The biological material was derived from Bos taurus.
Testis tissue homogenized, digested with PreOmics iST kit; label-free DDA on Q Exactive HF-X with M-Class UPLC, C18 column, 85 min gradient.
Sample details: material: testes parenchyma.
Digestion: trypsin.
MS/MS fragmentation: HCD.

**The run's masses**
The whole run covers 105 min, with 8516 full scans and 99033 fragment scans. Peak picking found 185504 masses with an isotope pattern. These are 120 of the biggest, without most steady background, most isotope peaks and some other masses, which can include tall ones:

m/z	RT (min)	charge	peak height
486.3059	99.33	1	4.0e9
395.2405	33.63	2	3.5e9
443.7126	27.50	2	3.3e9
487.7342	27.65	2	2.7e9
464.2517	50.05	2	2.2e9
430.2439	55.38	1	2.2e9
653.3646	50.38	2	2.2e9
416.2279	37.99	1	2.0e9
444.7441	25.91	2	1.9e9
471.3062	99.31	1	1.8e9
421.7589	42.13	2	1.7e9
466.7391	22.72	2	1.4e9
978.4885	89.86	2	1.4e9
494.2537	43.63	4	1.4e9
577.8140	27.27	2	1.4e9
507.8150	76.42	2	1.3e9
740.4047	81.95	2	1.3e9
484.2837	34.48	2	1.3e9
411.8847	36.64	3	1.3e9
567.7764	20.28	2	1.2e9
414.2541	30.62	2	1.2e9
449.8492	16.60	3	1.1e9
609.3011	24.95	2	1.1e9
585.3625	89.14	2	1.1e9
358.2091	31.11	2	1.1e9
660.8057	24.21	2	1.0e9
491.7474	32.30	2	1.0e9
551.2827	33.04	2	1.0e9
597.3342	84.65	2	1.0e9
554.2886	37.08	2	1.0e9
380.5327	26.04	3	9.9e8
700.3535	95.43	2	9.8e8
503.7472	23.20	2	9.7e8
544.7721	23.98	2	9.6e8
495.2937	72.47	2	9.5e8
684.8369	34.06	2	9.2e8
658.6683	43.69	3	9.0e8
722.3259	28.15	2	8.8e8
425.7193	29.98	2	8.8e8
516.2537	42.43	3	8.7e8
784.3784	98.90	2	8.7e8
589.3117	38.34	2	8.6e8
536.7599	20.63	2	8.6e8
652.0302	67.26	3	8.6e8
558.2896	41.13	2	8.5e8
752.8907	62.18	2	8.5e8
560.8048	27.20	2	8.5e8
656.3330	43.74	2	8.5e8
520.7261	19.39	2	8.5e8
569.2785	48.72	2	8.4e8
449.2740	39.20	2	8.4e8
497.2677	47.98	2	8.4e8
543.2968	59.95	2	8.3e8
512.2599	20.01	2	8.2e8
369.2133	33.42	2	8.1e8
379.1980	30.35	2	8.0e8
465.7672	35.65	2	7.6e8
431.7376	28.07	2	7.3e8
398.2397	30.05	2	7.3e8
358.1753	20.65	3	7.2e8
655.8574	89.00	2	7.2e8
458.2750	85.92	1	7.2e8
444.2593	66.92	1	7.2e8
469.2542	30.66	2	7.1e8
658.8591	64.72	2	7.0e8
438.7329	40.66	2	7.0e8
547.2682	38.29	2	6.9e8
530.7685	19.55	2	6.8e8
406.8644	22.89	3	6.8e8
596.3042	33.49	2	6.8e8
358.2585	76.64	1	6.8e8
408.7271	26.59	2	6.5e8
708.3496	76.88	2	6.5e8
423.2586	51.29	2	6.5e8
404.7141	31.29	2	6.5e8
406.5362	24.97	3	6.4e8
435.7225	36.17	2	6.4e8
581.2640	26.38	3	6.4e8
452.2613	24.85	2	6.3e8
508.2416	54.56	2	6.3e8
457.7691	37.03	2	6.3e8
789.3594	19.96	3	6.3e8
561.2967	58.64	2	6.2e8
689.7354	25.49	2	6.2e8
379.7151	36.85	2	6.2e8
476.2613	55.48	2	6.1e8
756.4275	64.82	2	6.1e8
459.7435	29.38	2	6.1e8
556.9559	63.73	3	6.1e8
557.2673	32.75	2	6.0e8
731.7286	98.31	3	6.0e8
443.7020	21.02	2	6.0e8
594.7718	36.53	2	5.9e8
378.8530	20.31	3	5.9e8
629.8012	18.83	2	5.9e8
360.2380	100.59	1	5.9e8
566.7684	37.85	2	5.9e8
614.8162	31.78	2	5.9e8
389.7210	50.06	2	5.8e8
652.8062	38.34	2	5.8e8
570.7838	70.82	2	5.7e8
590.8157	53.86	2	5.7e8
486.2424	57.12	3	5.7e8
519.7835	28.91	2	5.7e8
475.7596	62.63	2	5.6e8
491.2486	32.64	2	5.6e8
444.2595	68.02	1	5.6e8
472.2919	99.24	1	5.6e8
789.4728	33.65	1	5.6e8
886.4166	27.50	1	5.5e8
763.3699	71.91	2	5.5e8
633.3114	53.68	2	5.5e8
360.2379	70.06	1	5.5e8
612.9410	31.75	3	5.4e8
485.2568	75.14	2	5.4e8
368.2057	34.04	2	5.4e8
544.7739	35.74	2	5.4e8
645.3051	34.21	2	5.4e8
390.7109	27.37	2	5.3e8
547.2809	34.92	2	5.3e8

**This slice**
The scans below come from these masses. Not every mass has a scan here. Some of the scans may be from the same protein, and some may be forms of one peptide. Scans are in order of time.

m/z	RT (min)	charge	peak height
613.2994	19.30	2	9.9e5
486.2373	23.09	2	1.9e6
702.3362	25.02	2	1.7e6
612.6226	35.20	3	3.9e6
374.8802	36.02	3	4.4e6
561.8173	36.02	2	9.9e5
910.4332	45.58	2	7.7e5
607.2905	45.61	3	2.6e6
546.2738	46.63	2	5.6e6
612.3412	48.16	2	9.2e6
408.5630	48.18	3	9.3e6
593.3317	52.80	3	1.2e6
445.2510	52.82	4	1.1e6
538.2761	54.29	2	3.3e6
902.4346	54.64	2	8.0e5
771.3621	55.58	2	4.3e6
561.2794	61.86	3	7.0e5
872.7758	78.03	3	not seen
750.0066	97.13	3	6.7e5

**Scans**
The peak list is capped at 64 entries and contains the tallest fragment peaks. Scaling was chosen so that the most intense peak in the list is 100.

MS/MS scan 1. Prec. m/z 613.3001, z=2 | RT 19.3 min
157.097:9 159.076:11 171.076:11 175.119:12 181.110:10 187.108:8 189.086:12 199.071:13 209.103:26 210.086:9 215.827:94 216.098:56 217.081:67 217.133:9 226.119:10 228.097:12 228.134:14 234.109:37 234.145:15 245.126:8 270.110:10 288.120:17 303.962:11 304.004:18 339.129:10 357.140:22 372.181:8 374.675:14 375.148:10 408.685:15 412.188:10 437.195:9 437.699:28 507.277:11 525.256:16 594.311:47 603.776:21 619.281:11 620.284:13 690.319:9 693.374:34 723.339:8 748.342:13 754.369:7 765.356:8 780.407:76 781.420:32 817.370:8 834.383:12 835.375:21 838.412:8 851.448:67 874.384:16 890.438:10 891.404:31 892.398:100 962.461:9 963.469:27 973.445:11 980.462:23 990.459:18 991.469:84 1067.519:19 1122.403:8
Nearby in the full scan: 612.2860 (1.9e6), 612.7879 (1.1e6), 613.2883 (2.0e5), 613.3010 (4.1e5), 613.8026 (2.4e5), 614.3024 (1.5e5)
Proposed sequence: ASSEASVSSSVSK (near certain)
Fragment annotation:
ion	m/z
b2	159.076
b3-H2O	228.097
y2	234.145
int(SEA-H2O)	270.110
int(SEA)	288.120
b4-H2O	357.140
b4	375.148
y5	507.277
y11-H2O²⁺	525.256
y6	594.311
y7	693.374
y8	780.407
y9	851.448
y10-H2O	962.461
y10-NH3	963.469
y11	1067.519

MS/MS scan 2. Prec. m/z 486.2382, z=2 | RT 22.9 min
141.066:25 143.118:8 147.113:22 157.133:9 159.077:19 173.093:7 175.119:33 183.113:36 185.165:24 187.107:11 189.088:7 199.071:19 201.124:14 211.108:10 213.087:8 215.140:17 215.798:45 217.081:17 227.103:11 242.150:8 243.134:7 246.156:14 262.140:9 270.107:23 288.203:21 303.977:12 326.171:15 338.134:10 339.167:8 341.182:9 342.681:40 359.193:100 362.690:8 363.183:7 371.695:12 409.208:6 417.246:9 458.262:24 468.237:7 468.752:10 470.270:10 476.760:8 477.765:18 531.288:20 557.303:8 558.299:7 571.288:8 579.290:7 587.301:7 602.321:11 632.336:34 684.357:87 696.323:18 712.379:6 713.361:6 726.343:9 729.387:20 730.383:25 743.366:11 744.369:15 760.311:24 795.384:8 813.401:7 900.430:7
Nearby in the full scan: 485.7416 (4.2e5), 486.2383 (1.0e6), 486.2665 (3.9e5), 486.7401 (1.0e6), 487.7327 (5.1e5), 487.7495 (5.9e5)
Proposed sequence: ASEPEVPDK (near certain)
Fragment annotation:
ion	m/z
b2-H2O	141.066
y1	147.113
b2	159.077
y2	262.140
b3-H2O	270.107
int(PEV)	326.171
y3-H2O	341.182
y6²⁺	342.681
y3	359.193
y4	458.262
y5	587.301
y6	684.357
y7-H2O	795.384
y7	813.401
y8	900.430

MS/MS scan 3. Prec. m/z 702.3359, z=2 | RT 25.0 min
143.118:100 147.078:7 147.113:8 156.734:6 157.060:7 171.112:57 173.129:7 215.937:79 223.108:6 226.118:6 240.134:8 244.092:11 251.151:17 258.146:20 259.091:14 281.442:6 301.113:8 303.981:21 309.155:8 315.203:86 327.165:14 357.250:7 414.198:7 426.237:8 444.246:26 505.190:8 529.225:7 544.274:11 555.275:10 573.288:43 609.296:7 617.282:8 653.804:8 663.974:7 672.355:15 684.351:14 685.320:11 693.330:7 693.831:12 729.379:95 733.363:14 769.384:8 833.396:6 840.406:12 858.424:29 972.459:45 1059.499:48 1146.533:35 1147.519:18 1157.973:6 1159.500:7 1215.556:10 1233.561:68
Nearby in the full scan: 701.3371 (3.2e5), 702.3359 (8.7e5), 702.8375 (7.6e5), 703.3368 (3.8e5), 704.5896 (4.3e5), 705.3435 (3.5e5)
Proposed sequence: GISSSNEGVEEPAK (near certain)
Fragment annotation:
ion	m/z
a2	143.118
y1	147.113
b2	171.112
b3-H2O	240.134
int(NE)	244.092
b3	258.146
int(EE)	259.091
int(NEG)	301.113
y3	315.203
b4-H2O	327.165
b5-H2O	414.198
y4-H2O	426.237
y4	444.246
b6-NH3	529.225
y5-H2O	555.275
y5	573.288
y12²⁺	617.282
y6	672.355
parent-H2O²⁺	693.330
parent-NH3²⁺	693.831
y7	729.379
y8-H2O	840.406
y8	858.424
y9	972.459
y10	1059.499
y11	1146.533
y12-H2O	1215.556
y12	1233.561

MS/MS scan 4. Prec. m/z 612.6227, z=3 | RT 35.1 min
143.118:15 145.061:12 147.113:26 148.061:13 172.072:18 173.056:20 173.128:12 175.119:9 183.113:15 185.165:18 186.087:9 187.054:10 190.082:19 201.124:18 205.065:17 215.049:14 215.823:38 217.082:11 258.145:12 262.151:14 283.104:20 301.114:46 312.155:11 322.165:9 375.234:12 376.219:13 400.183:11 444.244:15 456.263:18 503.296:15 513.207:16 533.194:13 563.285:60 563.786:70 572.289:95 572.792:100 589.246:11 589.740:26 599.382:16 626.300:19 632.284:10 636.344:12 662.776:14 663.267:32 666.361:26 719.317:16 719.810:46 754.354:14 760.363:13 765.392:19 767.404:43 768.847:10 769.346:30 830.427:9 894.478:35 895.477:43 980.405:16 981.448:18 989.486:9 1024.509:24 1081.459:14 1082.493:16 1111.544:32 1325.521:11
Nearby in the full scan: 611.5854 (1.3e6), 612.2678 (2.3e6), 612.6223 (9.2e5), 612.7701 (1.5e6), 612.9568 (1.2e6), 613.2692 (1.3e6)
Proposed sequence: IM[Oxidation]HDIQTSEEM[Oxidation]LTQK (very likely)
Fragment annotation:
ion	m/z
y1	147.113
y2-NH3	258.145
y3	376.219
b4	513.207
b5	626.300
y5	636.344
b6	754.354
y6	765.392
y7-CH4SO	830.427
y8	981.448
y9	1082.493
Probable second peptide in the scan: ISEQTYQLSR [z=2] - y1 175.119, b2 201.124, y2 262.151, y3 375.234, y4 503.296, y5 666.361, y6 767.404, y8 1024.509, y9 1111.544

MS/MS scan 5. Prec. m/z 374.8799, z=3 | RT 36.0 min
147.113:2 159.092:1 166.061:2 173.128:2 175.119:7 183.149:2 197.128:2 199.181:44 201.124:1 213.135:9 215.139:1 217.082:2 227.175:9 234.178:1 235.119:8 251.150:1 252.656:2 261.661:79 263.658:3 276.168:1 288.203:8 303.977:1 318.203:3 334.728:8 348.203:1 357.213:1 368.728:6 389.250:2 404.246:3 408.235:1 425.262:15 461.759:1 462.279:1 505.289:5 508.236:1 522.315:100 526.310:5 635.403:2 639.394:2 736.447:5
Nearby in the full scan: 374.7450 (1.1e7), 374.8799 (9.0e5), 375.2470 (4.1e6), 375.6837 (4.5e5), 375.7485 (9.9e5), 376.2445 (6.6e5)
Proposed sequence: VTDAPIHITR (very likely)
Fragment annotation:
ion	m/z
a2	173.128
y1	175.119
b2	201.124
y4²⁺	263.658
y2	276.168
y6²⁺	368.728
y3	389.250
y7²⁺	404.246
y8²⁺	461.759
y4	526.310
y5	639.394
y6	736.447

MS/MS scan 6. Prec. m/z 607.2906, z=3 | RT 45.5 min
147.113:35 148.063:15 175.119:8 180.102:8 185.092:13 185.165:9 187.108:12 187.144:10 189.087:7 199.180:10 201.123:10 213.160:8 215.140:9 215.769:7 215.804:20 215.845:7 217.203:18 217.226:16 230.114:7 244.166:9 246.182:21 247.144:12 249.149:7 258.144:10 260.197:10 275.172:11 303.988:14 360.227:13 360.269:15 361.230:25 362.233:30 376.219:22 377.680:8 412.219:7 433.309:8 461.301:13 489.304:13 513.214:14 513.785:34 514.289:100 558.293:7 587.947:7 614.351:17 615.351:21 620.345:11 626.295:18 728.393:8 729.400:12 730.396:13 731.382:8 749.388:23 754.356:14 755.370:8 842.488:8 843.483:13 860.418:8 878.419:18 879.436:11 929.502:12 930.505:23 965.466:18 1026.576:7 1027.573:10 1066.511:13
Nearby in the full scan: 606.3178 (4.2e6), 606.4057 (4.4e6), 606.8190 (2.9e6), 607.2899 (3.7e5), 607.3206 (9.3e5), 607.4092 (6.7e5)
Against scan 4, this peptide measures about 16.00 Da lighter. Shared peaks include that scan's b4, b5, b6, y1 and y3. Shifted by that mass: scan 4's y5 to 620.345, y6 to 749.388, y8 to 965.466, y9 to 1066.511.
Proposed sequence: IM[Oxidation]HDIQTSEEMLTQK (near certain)
Fragment annotation:
ion	m/z
y1	147.113
y3-NH3²⁺	180.102
y2-NH3	258.144
y2	275.172
y3	376.219
b6²⁺	377.680
y4	489.304
b4	513.214
y5	620.345
b5	626.295
y6-H2O	731.382
y6	749.388
b6	754.356
y7-H2O	860.418
y8	965.466
y9	1066.511

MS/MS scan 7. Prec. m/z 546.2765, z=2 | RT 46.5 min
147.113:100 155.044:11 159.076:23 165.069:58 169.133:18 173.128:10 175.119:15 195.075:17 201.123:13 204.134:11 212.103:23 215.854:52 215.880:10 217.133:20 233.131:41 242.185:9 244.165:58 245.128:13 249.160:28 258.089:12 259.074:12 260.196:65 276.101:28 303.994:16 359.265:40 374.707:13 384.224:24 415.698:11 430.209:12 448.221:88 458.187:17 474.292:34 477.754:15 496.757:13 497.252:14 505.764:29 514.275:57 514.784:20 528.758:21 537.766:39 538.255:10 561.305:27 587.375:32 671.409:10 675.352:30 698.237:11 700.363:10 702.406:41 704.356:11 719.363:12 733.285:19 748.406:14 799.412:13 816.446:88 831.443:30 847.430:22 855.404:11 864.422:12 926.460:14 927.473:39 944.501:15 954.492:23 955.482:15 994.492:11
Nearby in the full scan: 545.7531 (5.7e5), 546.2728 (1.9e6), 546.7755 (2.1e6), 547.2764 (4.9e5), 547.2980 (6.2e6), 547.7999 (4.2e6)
Proposed sequence: M[Oxidation]QNDLDVLK (near certain)
Fragment annotation:
ion	m/z
y1	147.113
b2-CH4SO	212.103
y2-H2O	242.185
b2-H2O	258.089
b2-NH3	259.074
y2	260.196
b2	276.101
y3	359.265
int(NDLD)	458.187
y4	474.292
parent-CH4SO²⁺	514.275
y5	587.375
y6	702.406
b6	733.285
y7-NH3	799.412
y7	816.446
y8-NH3	927.473
y8	944.501

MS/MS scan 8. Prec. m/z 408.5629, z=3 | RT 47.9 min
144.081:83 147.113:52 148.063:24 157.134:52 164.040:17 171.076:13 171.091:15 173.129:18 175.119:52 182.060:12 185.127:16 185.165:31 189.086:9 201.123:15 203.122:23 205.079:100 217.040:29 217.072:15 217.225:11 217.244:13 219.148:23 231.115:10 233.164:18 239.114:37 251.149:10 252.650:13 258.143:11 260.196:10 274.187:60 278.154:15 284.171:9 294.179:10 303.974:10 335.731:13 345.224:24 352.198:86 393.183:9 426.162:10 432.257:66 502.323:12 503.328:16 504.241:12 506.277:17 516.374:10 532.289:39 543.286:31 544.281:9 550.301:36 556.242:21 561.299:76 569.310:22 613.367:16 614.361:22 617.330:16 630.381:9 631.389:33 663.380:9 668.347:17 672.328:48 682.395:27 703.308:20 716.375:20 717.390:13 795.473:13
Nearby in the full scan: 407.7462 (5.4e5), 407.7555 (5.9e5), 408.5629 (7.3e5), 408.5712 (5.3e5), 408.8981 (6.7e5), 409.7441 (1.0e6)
Proposed sequence: THLPTIESAVR (near certain)
Fragment annotation:
ion	m/z
y1	175.119
b2	239.114
int(SAV)	258.143
y2	274.187
y3	345.224
b3	352.198
y4	432.257
b5-H2O	532.289
y5-H2O	543.286
b5	550.301
y5	561.299
b6	663.380

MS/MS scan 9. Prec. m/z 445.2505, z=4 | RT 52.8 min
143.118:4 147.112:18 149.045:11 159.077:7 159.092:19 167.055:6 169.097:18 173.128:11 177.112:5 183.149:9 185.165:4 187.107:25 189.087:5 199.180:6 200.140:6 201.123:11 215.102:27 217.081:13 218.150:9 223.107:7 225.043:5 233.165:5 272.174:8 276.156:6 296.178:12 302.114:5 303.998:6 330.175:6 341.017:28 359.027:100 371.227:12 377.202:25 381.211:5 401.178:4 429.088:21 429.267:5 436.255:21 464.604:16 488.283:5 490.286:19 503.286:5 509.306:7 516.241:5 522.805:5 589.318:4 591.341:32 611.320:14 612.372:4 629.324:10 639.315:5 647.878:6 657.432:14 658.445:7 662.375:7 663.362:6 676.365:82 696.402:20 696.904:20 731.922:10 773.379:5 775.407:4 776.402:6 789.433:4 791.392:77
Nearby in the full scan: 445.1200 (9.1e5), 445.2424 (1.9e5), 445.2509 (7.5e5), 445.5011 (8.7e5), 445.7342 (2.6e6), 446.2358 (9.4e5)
Against scan 5, this peptide measures about 655.36 Da heavier. Shared peaks include that scan's b2. Moved by the same mass, divided by the ion's charge: scan 5's y6²⁺ to 696.402 (y12²⁺ here), y7²⁺ to 731.922 (y13²⁺ here), y8²⁺ to 789.433 (y14²⁺ here).
Proposed sequence: VTDAPIHITRDELVAK (near certain)
Fragment annotation:
ion	m/z
y1	147.112
a2	173.128
y2-H2O	200.140
b2	201.123
y2	218.150
y12³⁺	464.604
y13³⁺	488.283
y9²⁺	522.805
y11²⁺	647.878
y12²⁺	696.402
y12²⁺ iso1	696.904
y13²⁺	731.922
y14²⁺	789.433
Probable second peptide in the scan: VDWLTEK [z=2] - b2 215.102, y2 276.156, y3 377.202, b3 401.178, y4 490.286, y5 676.365, y6 791.392

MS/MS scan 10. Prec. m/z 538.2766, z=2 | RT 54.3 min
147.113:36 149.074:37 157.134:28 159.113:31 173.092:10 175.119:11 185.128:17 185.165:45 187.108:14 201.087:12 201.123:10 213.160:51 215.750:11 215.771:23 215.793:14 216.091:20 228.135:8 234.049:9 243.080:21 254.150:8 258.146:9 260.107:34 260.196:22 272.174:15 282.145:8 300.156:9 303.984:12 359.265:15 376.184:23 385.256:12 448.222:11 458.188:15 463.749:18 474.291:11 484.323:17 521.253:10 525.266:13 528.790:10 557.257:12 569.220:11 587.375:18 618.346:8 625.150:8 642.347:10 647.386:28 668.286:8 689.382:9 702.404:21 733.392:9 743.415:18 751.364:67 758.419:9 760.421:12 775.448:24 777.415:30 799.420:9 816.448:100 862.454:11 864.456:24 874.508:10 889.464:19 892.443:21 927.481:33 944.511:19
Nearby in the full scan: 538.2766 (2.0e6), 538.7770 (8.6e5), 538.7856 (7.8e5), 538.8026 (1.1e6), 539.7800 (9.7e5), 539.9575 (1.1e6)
Against scan 7, this peptide measures about 16.00 Da lighter. Recurring here: scan 7's y1, y2, y3, y4, y5, y6, y7 and y8. Moved by the same mass: that scan's b2 to 260.107.
Proposed sequence: MQNDLDVLK (near certain)
Fragment annotation:
ion	m/z
y1	147.113
b2-NH3	243.080
b2	260.107
y2	260.196
y3	359.265
int(NDLD)	458.188
y8-H2O²⁺	463.749
y4	474.291
y5	587.375
y6	702.404
y7-NH3	799.420
y7	816.448
y8-NH3	927.481
y8	944.511

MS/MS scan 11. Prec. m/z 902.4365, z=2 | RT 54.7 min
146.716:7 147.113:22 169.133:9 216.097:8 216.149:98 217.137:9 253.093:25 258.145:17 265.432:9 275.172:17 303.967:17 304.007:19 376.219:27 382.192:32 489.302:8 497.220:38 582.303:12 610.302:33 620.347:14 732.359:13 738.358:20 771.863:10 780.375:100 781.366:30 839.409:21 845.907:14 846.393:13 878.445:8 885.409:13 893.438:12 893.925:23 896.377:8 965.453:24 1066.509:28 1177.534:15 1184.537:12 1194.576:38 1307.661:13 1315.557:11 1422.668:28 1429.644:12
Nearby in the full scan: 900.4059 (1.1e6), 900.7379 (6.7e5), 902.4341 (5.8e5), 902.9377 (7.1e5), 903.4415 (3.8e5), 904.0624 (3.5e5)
Compared with scan 6, the neutral mass is about 15.99 Da lighter. Recurring here: scan 6's y1, y2, y3, y4, y5, y8 and y9. Shifted by that mass: scan 6's b4 to 497.220, b5 to 610.302, b6 to 738.358.
Proposed sequence: IMHDIQTSEEMLTQK (near certain)
Fragment annotation:
ion	m/z
y1	147.113
a2	217.137
int(HD)	253.093
y2-NH3	258.145
y2	275.172
y3	376.219
b3	382.192
y4	489.302
b4	497.220
b5	610.302
y5	620.347
y6-NH3	732.359
b6	738.358
y13-NH3²⁺	771.863
y13²⁺	780.375
b7	839.409
y14²⁺	845.907
y7	878.445
parent-H2O²⁺	893.438
parent-NH3²⁺	893.925
y8	965.453
y9	1066.509
y10-NH3	1177.534
b10	1184.537
y10	1194.576
y11	1307.661
b11	1315.557
y12	1422.668

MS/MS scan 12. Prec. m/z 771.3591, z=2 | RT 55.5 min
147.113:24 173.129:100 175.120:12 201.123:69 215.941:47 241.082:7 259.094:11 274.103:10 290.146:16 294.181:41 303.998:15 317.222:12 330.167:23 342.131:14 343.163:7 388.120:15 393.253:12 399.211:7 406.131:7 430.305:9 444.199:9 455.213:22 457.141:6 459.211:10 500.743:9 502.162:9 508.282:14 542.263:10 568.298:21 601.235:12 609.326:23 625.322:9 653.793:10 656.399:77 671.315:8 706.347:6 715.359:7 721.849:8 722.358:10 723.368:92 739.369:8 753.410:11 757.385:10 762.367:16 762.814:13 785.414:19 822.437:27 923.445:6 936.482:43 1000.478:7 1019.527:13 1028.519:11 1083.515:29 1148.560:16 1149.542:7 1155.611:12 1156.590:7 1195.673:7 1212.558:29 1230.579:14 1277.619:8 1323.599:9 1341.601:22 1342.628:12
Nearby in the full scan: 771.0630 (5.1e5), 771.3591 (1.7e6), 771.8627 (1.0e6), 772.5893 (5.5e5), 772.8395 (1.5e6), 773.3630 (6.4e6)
Proposed sequence: SLEEM[Oxidation]NVNTDVFK (near certain)
Fragment annotation:
ion	m/z
y1	147.113
a2	173.129
b2	201.123
int(EE-H2O)	241.082
int(EE)	259.094
y2	294.181
b3	330.167
int(EEM[Oxidation]-H2O)	388.120
y3	393.253
int(EEM[Oxidation])	406.131
b4	459.211
y4	508.282
y9²⁺	542.263
y5	609.326
y6-NH3	706.347
y6	723.368
parent-CH4SO²⁺	739.369
y7	822.437
y8	936.482
y9	1083.515
y10-CH4SO	1148.560
y10	1212.558
y11-H2O	1323.599
y11	1341.601

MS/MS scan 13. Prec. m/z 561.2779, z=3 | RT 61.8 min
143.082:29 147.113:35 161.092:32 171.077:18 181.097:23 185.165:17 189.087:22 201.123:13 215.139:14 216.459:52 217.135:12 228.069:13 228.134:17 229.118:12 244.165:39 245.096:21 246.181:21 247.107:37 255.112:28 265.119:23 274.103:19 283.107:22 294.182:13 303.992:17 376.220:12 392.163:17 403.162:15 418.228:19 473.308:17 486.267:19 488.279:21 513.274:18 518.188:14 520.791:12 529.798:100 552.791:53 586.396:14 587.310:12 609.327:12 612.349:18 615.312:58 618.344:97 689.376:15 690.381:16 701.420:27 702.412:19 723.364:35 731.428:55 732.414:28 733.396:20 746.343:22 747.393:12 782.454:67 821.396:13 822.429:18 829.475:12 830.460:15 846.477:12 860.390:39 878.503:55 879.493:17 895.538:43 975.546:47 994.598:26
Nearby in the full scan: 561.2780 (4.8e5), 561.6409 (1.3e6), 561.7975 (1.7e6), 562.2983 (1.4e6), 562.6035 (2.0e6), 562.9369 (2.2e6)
Relative to scan 12, the neutral mass is about 140.11 Da heavier. Shared peaks include scan 12's y1, y2, y5, y6 and y7.
Proposed sequence: RSLEEMNVNTDVFK (near certain)
Fragment annotation:
ion	m/z
y1	147.113
y2	294.182
y3-NH3	376.220
b4	486.267
y5	609.327
b5	615.312
y6	723.364
b6	746.343
y7	822.429
b7	860.390
Probable second peptide in the scan: M[Oxidation]PFLSISSPK [z=2] - y2 244.165, b2 245.096, b3 392.163, y4 418.228, y6 618.344, y7 731.428, y8 878.503, y9 975.546

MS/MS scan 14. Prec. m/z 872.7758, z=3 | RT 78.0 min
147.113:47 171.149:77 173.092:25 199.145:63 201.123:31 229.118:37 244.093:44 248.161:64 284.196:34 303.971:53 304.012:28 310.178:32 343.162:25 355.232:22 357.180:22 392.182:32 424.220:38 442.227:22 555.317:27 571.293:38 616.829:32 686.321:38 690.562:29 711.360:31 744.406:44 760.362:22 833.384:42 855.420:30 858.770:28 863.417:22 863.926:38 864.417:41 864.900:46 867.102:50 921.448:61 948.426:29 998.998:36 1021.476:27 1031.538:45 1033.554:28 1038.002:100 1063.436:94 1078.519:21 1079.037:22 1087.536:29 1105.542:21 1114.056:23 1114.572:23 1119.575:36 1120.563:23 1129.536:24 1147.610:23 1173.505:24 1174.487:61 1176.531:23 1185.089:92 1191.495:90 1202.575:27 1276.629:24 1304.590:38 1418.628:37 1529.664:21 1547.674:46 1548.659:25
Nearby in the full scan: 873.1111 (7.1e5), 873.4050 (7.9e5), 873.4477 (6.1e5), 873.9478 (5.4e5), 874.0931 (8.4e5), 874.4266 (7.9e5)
Proposed sequence: TIQRQEEEDLLRVEEQLGSDTK (toss-up)
Fragment annotation:
ion	m/z
y1	147.113
y3-H2O²⁺	173.092
y2	248.161
y13²⁺	744.406
parent-NH3³⁺	867.102
b16²⁺	998.998
y10-H2O	1087.536
y10	1105.542
b20²⁺	1185.089

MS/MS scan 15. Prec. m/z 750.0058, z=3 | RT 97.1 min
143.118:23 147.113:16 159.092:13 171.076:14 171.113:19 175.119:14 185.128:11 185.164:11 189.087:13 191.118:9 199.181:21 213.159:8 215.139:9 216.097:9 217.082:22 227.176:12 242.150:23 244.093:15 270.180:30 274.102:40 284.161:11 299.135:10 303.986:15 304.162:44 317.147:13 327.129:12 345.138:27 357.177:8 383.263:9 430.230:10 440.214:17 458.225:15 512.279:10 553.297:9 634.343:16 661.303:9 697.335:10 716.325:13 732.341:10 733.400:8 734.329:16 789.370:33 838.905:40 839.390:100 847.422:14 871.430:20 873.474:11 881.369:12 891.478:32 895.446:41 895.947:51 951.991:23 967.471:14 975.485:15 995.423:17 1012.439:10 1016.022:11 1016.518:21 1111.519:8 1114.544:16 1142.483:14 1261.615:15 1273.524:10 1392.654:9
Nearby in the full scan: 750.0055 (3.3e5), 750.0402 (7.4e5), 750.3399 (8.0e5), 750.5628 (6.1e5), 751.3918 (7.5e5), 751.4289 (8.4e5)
Proposed sequence: KM[Oxidation]EDLTLQMFNMEDDMLK (very likely)
Fragment annotation:
ion	m/z
y1	147.113
b5²⁺	317.147
b6-H2O	716.325
b6	734.329
b7	847.422
y7	881.369
b8	975.485
y8	995.423
y9	1142.483
y10	1273.524
Probable second peptide in the scan: TDGALLVNAMFFKPHWDER [z=3] - y1 175.119, b2 217.082, b3 274.102, y2 304.162, b4 345.138, b5 458.225, y7 967.471, y8 1114.544, y9 1261.615, y10 1392.654

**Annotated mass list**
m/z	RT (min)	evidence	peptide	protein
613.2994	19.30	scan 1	ASSEASVSSSVSK	CDKN2AIP
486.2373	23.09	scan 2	ASEPEVPDK	CDKN2AIP
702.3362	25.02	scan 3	GISSSNEGVEEPAK	CDKN2AIP
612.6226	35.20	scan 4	IM[Oxidation]HDIQTSEEM[Oxidation]LTQK	IKBIP
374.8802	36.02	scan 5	VTDAPIHITR	CDKN2AIP
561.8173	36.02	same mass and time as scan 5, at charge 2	VTDAPIHITR	CDKN2AIP
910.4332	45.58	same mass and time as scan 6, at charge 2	IM[Oxidation]HDIQTSEEMLTQK	IKBIP
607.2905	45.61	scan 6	IM[Oxidation]HDIQTSEEMLTQK	IKBIP
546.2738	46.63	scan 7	M[Oxidation]QNDLDVLK	IKBIP
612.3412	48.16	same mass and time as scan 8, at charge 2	THLPTIESAVR	IKBIP
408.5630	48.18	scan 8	THLPTIESAVR	IKBIP
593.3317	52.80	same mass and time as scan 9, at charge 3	VTDAPIHITRDELVAK	CDKN2AIP
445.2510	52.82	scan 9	VTDAPIHITRDELVAK	CDKN2AIP
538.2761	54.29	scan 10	MQNDLDVLK	IKBIP
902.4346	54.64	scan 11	IMHDIQTSEEMLTQK	IKBIP
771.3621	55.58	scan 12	SLEEM[Oxidation]NVNTDVFK	IKBIP
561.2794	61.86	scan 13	RSLEEMNVNTDVFK	IKBIP
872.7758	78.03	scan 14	TIQRQEEEDLLRVEEQLGSDTK (uncertain)	IKBIP, if the peptide is right
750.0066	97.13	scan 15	KM[Oxidation]EDLTLQMFNMEDDMLK	IKBIP

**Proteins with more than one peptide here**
- Scans 1, 2, 3, 5 and 9: 5 peptides of CDKN2A interacting protein (CDKN2AIP, F1MTI2). These scans cover residues 275-290, 295-308, 395-403 and 489-501 of its 746 residues.
- Scans 4, 6, 7, 8, 10, 11, 12, 13 and 15: 6 peptides of IKBKB interacting protein (IKBIP, A0AAA9RXF3). These scans cover residues 148-162, 179-192, 289-299, 314-331 and 355-363 of its 395 residues. Scan 14 may belong here too.